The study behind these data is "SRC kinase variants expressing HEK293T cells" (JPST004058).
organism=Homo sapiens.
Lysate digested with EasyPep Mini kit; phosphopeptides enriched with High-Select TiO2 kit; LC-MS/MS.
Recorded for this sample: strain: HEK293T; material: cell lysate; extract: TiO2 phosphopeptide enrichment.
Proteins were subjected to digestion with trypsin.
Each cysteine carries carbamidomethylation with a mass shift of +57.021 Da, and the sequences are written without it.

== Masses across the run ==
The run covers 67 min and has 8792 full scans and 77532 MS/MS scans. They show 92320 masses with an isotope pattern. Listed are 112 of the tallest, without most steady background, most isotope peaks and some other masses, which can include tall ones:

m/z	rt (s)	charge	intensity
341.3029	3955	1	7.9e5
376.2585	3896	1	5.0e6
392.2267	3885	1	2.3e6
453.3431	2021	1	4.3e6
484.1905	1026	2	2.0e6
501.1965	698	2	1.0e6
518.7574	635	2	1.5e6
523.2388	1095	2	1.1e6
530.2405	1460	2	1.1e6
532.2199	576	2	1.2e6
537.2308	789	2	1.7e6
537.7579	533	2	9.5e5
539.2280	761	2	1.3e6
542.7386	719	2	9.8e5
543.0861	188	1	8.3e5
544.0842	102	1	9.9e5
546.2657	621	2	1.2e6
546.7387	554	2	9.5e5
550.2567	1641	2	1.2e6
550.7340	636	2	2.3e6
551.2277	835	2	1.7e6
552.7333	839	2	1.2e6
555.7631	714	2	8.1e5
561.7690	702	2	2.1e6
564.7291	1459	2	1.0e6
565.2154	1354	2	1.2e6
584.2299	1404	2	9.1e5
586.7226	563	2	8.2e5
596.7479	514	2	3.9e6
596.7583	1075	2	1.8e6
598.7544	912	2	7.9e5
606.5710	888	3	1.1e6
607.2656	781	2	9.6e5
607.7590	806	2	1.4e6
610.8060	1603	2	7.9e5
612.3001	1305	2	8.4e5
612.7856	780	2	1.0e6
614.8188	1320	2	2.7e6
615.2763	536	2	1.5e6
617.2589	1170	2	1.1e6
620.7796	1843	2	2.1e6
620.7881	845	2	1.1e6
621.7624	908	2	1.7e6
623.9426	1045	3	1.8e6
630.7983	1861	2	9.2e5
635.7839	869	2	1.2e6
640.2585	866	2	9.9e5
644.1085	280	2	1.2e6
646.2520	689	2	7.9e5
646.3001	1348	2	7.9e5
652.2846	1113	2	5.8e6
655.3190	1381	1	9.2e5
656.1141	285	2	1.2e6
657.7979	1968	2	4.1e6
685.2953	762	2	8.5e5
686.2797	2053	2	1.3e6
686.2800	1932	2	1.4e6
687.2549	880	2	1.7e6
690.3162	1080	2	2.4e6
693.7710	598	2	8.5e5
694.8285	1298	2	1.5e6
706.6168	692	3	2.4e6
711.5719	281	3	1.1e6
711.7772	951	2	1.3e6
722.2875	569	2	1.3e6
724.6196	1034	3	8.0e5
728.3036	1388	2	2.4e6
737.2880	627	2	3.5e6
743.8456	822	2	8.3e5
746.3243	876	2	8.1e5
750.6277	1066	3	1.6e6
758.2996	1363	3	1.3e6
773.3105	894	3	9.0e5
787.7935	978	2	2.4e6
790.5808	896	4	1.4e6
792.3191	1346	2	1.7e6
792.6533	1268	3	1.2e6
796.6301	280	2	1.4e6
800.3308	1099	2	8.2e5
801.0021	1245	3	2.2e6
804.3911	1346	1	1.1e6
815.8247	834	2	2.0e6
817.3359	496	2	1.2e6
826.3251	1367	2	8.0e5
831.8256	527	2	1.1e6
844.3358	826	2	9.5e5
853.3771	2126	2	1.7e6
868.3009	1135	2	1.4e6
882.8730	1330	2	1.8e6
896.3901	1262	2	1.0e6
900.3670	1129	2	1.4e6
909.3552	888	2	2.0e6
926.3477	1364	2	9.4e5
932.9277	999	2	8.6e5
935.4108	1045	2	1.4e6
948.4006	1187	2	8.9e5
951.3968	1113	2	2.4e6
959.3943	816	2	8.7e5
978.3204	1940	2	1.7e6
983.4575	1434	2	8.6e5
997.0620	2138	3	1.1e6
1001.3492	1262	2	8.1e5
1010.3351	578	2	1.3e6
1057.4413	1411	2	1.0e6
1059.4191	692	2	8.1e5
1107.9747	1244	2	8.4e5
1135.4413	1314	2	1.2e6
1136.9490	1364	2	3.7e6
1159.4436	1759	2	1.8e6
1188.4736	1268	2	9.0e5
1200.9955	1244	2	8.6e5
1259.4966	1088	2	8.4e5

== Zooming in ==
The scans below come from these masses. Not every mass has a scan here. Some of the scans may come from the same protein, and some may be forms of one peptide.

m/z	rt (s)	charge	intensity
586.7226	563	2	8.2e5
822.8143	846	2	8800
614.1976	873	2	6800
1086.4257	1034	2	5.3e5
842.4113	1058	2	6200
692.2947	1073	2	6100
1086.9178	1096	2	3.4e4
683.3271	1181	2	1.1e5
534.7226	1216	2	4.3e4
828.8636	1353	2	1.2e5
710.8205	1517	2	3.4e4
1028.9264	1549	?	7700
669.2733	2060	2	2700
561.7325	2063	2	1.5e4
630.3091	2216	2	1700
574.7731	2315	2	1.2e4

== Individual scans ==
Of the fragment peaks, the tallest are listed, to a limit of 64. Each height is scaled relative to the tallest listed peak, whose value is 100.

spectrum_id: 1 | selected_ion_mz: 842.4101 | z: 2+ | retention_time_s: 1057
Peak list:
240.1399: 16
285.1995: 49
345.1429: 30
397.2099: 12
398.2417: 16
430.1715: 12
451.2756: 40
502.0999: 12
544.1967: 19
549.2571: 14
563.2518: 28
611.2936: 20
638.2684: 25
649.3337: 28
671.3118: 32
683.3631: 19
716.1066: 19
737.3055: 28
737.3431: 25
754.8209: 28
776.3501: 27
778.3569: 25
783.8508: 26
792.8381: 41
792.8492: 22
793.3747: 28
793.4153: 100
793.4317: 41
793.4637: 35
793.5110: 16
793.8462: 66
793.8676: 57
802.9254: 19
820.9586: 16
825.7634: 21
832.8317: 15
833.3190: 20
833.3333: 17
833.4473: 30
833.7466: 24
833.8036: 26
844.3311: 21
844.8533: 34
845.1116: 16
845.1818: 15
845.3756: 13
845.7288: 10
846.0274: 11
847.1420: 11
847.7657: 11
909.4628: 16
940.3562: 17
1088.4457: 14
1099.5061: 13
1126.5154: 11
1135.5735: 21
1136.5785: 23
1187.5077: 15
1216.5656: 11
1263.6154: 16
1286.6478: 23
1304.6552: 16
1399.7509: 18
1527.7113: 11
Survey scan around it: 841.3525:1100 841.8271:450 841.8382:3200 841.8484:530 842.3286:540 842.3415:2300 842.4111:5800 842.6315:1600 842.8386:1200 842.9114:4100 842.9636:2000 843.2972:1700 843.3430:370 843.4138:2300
Peptide call: RKPS[+79.9663]PEPEGEVGPPK
Estimated probability: 99%
Source protein: Interferon regulatory factor 2-binding protein 2 (IRF2BP2, Q7Z5L9)
Fragment matches:
b2	285.1995
y4	398.2417
b4-H3PO4	451.2756
b4	549.2571
y7	683.3631
parent-H3PO4(2+)	793.4153
y9	909.4628
y11	1135.5735
y11 isotope	1136.5785
b10	1187.5077
y14	1527.7113

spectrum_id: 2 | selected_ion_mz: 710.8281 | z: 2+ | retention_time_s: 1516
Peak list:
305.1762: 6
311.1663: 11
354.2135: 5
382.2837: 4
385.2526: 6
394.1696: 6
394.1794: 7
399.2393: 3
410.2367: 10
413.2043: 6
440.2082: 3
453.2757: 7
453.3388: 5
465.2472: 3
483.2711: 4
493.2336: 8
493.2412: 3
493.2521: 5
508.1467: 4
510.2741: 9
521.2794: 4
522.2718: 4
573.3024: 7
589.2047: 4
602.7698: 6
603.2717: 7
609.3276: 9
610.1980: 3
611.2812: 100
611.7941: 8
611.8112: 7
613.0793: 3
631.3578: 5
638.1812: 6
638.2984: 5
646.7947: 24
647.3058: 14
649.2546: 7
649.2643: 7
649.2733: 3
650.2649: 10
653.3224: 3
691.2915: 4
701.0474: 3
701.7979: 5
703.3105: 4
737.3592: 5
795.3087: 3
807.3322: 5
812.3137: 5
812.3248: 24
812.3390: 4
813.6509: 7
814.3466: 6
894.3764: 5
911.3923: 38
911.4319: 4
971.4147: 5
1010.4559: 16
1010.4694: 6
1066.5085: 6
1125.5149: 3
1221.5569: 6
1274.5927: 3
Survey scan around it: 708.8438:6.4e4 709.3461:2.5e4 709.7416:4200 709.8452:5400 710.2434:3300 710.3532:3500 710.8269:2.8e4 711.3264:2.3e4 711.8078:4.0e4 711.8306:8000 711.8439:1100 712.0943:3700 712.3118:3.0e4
Peptide call: GAAPNVVYTY[+79.9663]TGK
Estimated probability: 85%
Runners-up: GAAPNVVY[+79.9663]TYTGK 15%
Localization is not certain.
Source protein: Cleavage and polyadenylation specificity factor subunit 6 (CPSF6, Q16630)
Fragment matches (top candidate):
y3	305.1762
b5-NH3	394.1696
PNVV internal	410.2367
b6-NH3	493.2412
YTY[+79.9663] internal	508.1467
b6	510.2741
PNVVY internal	573.3024
y10-NH3(2+)	602.7698
y10-NH3(2+) isotope	603.2717
b7	609.3276
y10(2+)	611.2812
y11-NH3(2+)	638.2984
y11(2+)	646.7947
y5	649.2546
y6-NH3	795.3087
y6	812.3248
y7-NH3	894.3764
y7	911.3923
y8	1010.4559
y10	1221.5569
y11-H2O	1274.5927

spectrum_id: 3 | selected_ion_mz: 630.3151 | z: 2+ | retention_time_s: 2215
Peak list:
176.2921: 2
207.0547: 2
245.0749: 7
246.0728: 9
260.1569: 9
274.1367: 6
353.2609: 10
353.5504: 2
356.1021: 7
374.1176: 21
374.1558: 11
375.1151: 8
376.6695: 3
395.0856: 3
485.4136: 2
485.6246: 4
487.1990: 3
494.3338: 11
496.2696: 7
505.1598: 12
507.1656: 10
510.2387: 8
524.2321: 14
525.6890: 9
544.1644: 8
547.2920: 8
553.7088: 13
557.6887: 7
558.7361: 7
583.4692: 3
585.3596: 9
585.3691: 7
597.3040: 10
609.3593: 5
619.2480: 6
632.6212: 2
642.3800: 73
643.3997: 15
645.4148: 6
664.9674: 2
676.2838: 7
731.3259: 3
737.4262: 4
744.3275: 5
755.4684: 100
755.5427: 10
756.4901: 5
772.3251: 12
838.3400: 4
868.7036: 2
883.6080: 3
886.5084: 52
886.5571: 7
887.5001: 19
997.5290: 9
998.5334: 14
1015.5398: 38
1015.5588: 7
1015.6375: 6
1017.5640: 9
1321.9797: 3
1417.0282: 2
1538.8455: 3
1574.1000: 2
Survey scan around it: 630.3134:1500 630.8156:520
Peptide call: DEEMIGPIIDK
Estimated probability: 99%
Source protein: Obg-like ATPase 1 (OLA1, Q9NTK5)
Fragment matches:
b2	245.0749
b3-H2O	356.1021
b3	374.1176
b4	505.1598
y5	585.3596
y6	642.3800
y7	755.4684
b7	772.3251
y8	886.5084
y9-H2O	997.5290
y9-NH3	998.5334
y9	1015.5398

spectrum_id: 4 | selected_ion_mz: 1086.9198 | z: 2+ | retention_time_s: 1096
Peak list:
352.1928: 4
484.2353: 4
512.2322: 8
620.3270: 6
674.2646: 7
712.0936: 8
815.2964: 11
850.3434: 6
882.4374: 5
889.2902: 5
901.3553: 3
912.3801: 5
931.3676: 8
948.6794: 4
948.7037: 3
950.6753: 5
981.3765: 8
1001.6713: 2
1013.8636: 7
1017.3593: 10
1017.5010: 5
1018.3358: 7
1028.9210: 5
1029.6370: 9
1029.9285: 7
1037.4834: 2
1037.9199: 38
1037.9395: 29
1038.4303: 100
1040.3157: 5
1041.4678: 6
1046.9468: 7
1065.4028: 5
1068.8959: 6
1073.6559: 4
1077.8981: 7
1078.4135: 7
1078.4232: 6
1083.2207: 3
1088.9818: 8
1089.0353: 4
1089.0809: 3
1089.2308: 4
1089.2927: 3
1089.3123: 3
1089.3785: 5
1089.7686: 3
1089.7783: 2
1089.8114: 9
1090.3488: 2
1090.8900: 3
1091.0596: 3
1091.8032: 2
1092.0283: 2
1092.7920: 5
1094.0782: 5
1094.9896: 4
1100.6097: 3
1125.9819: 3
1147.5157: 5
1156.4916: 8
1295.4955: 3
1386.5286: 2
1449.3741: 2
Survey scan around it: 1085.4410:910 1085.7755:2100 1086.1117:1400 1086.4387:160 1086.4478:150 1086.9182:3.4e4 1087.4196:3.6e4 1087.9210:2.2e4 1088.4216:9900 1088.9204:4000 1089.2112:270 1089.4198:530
Peptide call: TLHCEGTEIN[+0.9840]SDDEQES[+79.9663]K
Estimated probability: 40%
Source protein: Condensin complex subunit 3 (NCAPG, Q9BPX3), if the peptide is right
Fragment matches:
b3	352.1928
a4	484.2353
b4	512.2322
y6	815.2964
b17(2+)	1013.8636
y8	1017.3593
parent-H3PO4(2+)	1037.9199
b9	1041.4678
parent-H2O(2+)	1077.8981
parent-NH3(2+)	1078.4135
b10	1156.4916

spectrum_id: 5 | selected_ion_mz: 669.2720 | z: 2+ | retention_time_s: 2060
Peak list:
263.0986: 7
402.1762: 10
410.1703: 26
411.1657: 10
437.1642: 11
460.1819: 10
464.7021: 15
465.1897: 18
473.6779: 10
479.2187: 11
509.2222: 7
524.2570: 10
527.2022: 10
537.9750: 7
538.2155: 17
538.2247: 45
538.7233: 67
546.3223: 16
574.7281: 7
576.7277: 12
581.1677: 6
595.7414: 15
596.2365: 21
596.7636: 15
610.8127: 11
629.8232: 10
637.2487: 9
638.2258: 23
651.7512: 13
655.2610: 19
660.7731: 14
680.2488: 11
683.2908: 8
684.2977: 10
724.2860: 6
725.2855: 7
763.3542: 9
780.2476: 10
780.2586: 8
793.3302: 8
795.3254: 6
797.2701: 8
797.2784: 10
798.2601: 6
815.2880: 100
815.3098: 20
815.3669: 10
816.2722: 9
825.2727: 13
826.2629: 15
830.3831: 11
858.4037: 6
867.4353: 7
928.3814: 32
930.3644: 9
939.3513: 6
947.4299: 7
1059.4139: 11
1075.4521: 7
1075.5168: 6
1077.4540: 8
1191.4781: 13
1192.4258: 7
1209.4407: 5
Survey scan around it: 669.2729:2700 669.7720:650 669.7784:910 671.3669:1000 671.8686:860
Peptide call: FDFLCQY[+79.9663]HK
Estimated probability: 99%
Source protein: Obg-like ATPase 1 (OLA1, Q9NTK5)
Fragment matches:
b2	263.0986
b3	410.1703
y3	527.2022
y7(2+)	538.2247
y8(2+)	595.7414
y4-H2O	637.2487
y4-NH3	638.2258
y4	655.2610
b5	683.2908
b6-H2O	793.3302
y5-NH3	798.2601
y5	815.2880
y6	928.3814
y7	1075.4521

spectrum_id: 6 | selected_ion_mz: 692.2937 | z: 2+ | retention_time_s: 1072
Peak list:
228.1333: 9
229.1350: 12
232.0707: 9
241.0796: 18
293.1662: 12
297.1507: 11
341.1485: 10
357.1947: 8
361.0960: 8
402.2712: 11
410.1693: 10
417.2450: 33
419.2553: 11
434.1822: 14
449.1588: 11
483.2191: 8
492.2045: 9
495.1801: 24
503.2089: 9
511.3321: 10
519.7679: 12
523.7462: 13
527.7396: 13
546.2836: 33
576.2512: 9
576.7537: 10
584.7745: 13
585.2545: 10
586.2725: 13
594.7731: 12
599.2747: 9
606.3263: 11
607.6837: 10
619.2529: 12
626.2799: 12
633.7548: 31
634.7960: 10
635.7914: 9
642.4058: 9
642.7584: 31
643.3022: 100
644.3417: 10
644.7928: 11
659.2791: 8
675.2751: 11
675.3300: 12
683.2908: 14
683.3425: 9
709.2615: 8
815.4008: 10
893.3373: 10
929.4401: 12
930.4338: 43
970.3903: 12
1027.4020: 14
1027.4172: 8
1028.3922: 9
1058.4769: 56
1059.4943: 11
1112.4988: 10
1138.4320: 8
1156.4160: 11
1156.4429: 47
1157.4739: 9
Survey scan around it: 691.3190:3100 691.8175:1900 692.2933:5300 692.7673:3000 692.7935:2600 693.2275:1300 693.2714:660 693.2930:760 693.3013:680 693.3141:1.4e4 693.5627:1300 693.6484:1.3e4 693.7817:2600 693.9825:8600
Peptide call: VQEGS[+79.9663]QEEELR
Estimated probability: 99%
Source protein: FYVE and coiled-coil domain-containing protein 1 (FYCO1, Q9BQS8)
Fragment matches:
b2	228.1333
y3	417.2450
b5-H3PO4	483.2191
y4	546.2836
y10-H2O(2+)	633.7548
y10(2+)	642.7584
parent-H3PO4(2+)	643.3022
y5	675.3300
parent-H2O(2+)	683.2908
b6	709.2615
y8-H3PO4	929.4401
y7	970.3903
y8	1027.4020
y9-H3PO4	1058.4769
y9-H2O	1138.4320
y9	1156.4429

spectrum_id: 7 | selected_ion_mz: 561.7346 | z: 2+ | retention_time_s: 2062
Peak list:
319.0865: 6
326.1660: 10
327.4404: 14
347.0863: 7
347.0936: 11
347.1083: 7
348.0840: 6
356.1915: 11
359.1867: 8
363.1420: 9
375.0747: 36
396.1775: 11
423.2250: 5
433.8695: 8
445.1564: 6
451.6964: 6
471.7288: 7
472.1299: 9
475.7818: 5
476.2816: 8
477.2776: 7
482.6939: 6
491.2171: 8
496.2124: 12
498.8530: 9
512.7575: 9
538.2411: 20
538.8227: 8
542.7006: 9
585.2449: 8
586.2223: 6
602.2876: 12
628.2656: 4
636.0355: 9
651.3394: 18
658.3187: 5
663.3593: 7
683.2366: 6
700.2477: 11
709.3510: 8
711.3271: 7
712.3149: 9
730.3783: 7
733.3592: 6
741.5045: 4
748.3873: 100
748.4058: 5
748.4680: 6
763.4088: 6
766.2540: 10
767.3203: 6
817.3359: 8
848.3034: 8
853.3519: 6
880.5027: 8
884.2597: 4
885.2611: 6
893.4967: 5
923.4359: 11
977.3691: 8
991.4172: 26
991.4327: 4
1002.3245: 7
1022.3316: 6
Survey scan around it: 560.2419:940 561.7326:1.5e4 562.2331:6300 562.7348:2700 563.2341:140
Peptide call: MY[+79.9663]PIDFEK
Estimated probability: 99%
Source protein: Ubiquitin-like modifier-activating enzyme 1 (UBA1, P22314)
Fragment matches:
y5(2+)	326.1660
a2	347.0863
b2	375.0747
y3	423.2250
b3	472.1299
y7(2+)	496.2124
y4	538.2411
y5	651.3394
b5	700.2477
y6-H2O	730.3783
y6	748.3873
y7	991.4172

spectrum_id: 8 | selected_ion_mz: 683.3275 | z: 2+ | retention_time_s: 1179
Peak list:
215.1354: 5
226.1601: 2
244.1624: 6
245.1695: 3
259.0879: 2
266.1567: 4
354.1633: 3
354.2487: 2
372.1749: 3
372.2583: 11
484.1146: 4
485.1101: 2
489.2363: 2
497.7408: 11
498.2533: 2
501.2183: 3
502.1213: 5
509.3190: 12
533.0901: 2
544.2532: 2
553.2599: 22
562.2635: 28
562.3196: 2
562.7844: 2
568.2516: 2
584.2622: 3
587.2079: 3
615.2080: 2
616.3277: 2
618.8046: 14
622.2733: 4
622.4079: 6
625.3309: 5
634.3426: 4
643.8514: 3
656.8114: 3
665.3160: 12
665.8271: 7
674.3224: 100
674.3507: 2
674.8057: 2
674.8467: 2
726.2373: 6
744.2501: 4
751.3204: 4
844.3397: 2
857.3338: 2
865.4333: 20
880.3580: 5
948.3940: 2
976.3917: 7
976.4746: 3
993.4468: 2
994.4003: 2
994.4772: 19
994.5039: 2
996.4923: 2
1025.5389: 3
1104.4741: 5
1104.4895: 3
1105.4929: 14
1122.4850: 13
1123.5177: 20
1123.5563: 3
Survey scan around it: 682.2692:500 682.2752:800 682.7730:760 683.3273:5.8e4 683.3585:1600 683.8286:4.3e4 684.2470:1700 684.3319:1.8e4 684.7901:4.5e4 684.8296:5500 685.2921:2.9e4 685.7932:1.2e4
Peptide call: EIEEY[+79.9663]IHKPK
Estimated probability: 99%
Source protein: Exosome RNA helicase MTR4 (MTREX, P42285)
Fragment matches:
a2	215.1354
y2	244.1624
b3-H2O	354.1633
y3-H2O	354.2487
b3	372.1749
y3	372.2583
EEY[+79.9663]-H2O internal	484.1146
y7(2+)	497.7408
b4	501.2183
EEY[+79.9663] internal	502.1213
y4	509.3190
y8-H2O(2+)	553.2599
y8(2+)	562.2635
IEEY[+79.9663] internal	615.2080
y9(2+)	618.8046
Y[+79.9663]IHK internal	622.2733
y5	622.4079
parent-H3PO4(2+)	634.3426
parent-H2O(2+)	674.3224
parent-NH3(2+)	674.8057
b5-H2O	726.2373
b5	744.2501
b6	857.3338
y6	865.4333
b7-H2O	976.3917
y7-H2O	976.4746
b7	994.4003
y7	994.4772
b8-H2O	1104.4741
b8	1122.4850
y8	1123.5177

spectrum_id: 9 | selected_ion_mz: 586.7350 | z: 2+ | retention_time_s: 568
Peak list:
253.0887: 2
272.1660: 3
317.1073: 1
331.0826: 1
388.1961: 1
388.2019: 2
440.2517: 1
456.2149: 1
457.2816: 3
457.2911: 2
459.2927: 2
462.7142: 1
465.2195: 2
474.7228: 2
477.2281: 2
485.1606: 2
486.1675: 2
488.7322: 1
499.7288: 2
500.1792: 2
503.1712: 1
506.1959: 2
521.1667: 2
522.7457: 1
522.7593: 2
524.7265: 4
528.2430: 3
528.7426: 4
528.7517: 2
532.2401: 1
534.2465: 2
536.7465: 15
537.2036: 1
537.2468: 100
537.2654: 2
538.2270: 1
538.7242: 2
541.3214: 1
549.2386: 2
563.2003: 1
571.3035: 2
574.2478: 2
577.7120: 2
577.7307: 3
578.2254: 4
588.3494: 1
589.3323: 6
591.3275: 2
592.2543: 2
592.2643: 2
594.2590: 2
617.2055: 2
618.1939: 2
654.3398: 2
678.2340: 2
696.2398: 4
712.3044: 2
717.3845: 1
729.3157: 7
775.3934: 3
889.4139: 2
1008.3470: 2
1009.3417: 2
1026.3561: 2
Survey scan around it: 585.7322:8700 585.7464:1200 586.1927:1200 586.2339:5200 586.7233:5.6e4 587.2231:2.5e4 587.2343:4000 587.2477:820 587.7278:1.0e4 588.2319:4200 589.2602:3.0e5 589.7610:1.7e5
Peptide call: Y[+79.9663]SLHDNSEK
Estimated probability: 60%
Runners-up: YS[+79.9663]LHDNSEK 30%
Localization is not certain.
Source protein: Condensin-2 complex subunit G2 (NCAPG2, Q86XI2)
Fragment matches (top candidate):
y8-H2O(2+)	456.2149
y8(2+)	465.2195
y4	477.2281
b4-H2O	563.2003
y5-H2O	574.2478
parent-H2O(2+)	577.7307
parent-NH3(2+)	578.2254
y5	592.2543
b5-H2O	678.2340
b5	696.2398
y6	729.3157
b8-H2O	1008.3470
b8-H2O isotope	1009.3417
b8	1026.3561

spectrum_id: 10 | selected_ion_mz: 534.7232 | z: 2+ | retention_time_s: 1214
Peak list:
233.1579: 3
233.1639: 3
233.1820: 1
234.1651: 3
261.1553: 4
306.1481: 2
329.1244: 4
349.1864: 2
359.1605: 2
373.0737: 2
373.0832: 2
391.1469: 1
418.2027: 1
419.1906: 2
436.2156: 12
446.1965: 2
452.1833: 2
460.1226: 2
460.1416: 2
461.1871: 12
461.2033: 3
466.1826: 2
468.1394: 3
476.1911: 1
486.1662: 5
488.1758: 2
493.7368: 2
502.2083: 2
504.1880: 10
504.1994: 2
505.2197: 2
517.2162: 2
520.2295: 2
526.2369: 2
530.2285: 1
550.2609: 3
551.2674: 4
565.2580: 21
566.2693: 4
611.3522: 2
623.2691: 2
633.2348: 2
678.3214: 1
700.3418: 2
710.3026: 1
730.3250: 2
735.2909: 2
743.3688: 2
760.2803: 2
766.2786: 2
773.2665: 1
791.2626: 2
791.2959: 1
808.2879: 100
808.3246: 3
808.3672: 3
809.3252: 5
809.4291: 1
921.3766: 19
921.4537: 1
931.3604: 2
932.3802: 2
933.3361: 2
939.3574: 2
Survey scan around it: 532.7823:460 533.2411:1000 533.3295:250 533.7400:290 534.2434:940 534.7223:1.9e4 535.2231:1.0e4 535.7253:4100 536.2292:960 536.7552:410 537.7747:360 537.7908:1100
Peptide call: FLY[+79.9663]ESSSR
Estimated probability: 99%
Source protein: Condensin-2 complex subunit G2 (NCAPG2, Q86XI2)
Fragment matches:
a2	233.1639
b2	261.1553
y3	349.1864
ESSS internal	391.1469
y4-H2O	418.2027
y4-NH3	419.1906
y4	436.2156
y7-H2O(2+)	452.1833
y7(2+)	461.1871
a3	476.1911
LY[+79.9663]E internal	486.1662
b3	504.1880
y5	565.2580
b4	633.2348
y6-NH3	791.2626
y6	808.2879
y7	921.3766

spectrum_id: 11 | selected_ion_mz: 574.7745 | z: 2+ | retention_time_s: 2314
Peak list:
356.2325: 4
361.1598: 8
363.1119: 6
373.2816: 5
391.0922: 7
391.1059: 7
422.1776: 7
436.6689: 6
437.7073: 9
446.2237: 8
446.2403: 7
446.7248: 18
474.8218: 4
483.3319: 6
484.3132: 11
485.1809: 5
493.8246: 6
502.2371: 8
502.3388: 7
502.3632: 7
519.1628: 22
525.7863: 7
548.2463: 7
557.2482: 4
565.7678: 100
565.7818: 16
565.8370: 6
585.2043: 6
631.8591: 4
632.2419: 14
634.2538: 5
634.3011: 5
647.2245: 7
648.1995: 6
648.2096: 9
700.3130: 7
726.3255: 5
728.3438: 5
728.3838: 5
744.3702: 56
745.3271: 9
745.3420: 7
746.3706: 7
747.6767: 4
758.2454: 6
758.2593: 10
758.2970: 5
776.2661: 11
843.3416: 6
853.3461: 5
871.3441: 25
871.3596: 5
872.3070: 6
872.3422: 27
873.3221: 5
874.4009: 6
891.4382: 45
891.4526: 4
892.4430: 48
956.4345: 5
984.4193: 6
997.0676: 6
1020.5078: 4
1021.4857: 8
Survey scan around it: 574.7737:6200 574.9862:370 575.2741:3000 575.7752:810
Peptide call: QEFY[+79.9663]QLLK
Estimated probability: 99%
Source protein: Ran-binding protein 6 (RANBP6, O60518)
Fragment matches:
FY[+79.9663]-CO internal	363.1119
y3	373.2816
FY[+79.9663] internal	391.1059
y6-NH3(2+)	437.7073
y6(2+)	446.2237
y4-H2O	483.3319
y4-NH3	484.3132
Y[+79.9663]QL internal	485.1809
FY[+79.9663]Q internal	519.1628
parent-H3PO4(2+)	525.7863
parent-H2O(2+)	565.7678
b4	648.2096
y5	744.3702
b5-H2O	758.2593
b5	776.2661
b6-H2O	871.3441
b6-H2O isotope	872.3422
y6	891.4382
y6 isotope	892.4430
b7-H2O	984.4193

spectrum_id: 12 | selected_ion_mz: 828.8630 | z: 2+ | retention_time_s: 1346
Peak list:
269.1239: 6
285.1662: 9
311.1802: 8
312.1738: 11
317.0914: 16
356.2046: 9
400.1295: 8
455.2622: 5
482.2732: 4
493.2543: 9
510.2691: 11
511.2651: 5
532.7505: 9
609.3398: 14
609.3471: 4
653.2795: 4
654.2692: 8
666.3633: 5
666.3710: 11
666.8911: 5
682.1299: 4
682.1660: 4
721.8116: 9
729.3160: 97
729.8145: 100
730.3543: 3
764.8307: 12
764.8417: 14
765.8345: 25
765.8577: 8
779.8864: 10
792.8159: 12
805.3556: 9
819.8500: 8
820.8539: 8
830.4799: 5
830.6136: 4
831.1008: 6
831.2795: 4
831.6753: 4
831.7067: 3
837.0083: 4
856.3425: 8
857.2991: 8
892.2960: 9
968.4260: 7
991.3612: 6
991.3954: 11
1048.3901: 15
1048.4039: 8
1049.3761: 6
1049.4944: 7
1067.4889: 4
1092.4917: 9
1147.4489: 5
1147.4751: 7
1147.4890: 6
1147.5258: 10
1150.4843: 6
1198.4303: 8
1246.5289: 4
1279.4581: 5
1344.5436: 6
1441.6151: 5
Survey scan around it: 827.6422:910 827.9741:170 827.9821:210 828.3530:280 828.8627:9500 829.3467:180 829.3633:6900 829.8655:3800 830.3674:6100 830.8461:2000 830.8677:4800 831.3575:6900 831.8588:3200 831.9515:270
Against scan 2, the neutral mass is about 236.07 Da heavier. Recurring here: scan 2's b6 and b7. Moved by the same mass, divided by the ion's charge: scan 2's y6 to 1048.3901 (y7 here), y7 to 1147.4489 (y8 here), y8 to 1246.5289 (y9 here), y10(2+) to 729.3160 (y11(2+) here), y11(2+) to 764.8307 (y12(2+) here).
Peptide call: GAAPNVVY[+79.9663]TY[+79.9663]TGKR
Estimated probability: 60%
Runners-up: GAAPNVVY[+79.9663]TYT[+79.9663]GKR 15%; GAAPNVVY[+79.9663]T[+79.9663]YTGKR 10%
Localization is not certain.
Source protein: Cleavage and polyadenylation specificity factor subunit 6 (CPSF6, Q16630)
Fragment matches (top candidate):
a6	482.2732
b6	510.2691
b7	609.3398
y11(2+)	729.3160
y11(2+) isotope	729.8145
y12(2+)	764.8307
parent-H3PO4(2+)	779.8864
y6	805.3556
parent-H2O(2+)	819.8500
y7	1048.3901
y8	1147.4489
y9	1246.5289
b11-H2O	1279.4581

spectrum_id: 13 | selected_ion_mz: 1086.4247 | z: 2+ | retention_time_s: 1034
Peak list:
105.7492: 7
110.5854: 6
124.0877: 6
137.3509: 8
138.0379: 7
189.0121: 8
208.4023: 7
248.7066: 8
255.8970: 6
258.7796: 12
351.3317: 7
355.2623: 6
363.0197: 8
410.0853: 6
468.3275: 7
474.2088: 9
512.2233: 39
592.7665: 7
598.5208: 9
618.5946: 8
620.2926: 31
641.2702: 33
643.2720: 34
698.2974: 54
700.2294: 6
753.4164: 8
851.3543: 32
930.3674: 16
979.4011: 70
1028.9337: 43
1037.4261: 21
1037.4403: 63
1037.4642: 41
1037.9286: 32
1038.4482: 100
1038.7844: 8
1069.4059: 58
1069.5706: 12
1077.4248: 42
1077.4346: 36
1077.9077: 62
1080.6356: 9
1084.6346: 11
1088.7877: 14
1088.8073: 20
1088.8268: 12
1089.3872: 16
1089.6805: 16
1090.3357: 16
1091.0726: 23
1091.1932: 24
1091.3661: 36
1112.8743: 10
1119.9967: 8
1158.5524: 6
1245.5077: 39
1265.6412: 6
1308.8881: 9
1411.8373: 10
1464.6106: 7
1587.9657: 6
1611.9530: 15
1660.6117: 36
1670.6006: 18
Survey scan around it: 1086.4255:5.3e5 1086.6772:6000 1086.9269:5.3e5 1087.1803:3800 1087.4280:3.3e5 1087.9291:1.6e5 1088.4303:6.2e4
Peptide call: TLHCEGTEINS[+79.9663]DDEQESK
Estimated probability: 35%
Runners-up: TLHCEGTEINSDDEQES[+79.9663]K 30%; TLHCEGT[+79.9663]EINSDDEQESK 20%
Localization is not certain.
Source protein: Condensin complex subunit 3 (NCAPG, Q9BPX3)
Fragment matches (top candidate):
b4	512.2233
y5	620.2926
b5	641.2702
b6	698.2974
y16-H3PO4(2+)	930.3674
parent-H3PO4(2+)	1037.4403
parent-H2O(2+)	1077.4248
parent-NH3(2+)	1077.9077
y14	1660.6117

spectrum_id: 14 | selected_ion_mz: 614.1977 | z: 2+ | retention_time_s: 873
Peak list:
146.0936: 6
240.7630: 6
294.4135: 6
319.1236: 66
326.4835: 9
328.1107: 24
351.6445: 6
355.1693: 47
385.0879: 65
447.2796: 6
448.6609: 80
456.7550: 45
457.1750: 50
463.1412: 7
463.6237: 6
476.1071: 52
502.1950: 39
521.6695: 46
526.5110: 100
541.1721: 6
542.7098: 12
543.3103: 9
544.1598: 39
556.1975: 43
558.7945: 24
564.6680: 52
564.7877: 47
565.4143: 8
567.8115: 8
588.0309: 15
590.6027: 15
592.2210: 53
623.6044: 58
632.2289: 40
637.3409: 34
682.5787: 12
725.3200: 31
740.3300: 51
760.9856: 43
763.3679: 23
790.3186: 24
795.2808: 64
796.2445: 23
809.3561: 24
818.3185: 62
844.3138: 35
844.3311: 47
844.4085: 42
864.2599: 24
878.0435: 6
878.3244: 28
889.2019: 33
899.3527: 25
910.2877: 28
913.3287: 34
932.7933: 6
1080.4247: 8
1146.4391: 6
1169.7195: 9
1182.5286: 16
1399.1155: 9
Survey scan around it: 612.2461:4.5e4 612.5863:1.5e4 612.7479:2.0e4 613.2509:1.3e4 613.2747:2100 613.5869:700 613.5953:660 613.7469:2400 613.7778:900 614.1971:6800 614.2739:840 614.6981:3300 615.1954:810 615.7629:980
Peptide call: TDS[+79.9663]PDMHEDT
Estimated probability: 85%
Source protein: DET1- and DDB1-associated protein 1 (DDA1, Q9BW61)
Fragment matches:
y8-H3PO4(2+)	457.1750
y5	632.2289
y7	844.3138
b7	864.2599
y8-H3PO4	913.3287

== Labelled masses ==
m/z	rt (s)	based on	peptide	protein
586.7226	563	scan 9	Y[+79.9663]SLHDNSEK (site uncertain)	NCAPG2
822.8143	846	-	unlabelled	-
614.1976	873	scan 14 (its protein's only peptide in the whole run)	TDS[+79.9663]PDMHEDT	DDA1 (rests on one peptide)
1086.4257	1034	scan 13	TLHCEGTEINS[+79.9663]DDEQESK (site uncertain)	NCAPG
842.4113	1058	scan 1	RKPS[+79.9663]PEPEGEVGPPK	IRF2BP2
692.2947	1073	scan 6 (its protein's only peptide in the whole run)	VQEGS[+79.9663]QEEELR	FYCO1 (rests on one peptide)
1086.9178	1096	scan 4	TLHCEGTEIN[+0.9840]SDDEQES[+79.9663]K (only a guess)	NCAPG, if the peptide is right
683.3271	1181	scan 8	EIEEY[+79.9663]IHKPK	MTREX
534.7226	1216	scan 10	FLY[+79.9663]ESSSR	NCAPG2
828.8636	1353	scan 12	GAAPNVVY[+79.9663]TY[+79.9663]TGKR (site uncertain)	CPSF6
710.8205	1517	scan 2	GAAPNVVYTY[+79.9663]TGK (site uncertain)	CPSF6
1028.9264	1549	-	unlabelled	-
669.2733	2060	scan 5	FDFLCQY[+79.9663]HK	OLA1
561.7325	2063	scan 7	MY[+79.9663]PIDFEK	UBA1
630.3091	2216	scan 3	DEEMIGPIIDK	OLA1
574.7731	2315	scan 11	QEFY[+79.9663]QLLK	RANBP6

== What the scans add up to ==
- Scans 2 and 12: 2 peptides of Cleavage and polyadenylation specificity factor subunit 6 (CPSF6, Q16630). These scans cover residues 67-80 of its 551 residues.
- Scans 3 and 5: 2 peptides of Obg-like ATPase 1 (OLA1, Q9NTK5). These scans cover residues 71-79 and 156-166 of its 396 residues.
- Scans 9 and 10: 2 peptides of Condensin-2 complex subunit G2 (NCAPG2, Q86XI2). These scans cover residues 466-474 and 1128-1135 of its 1143 residues.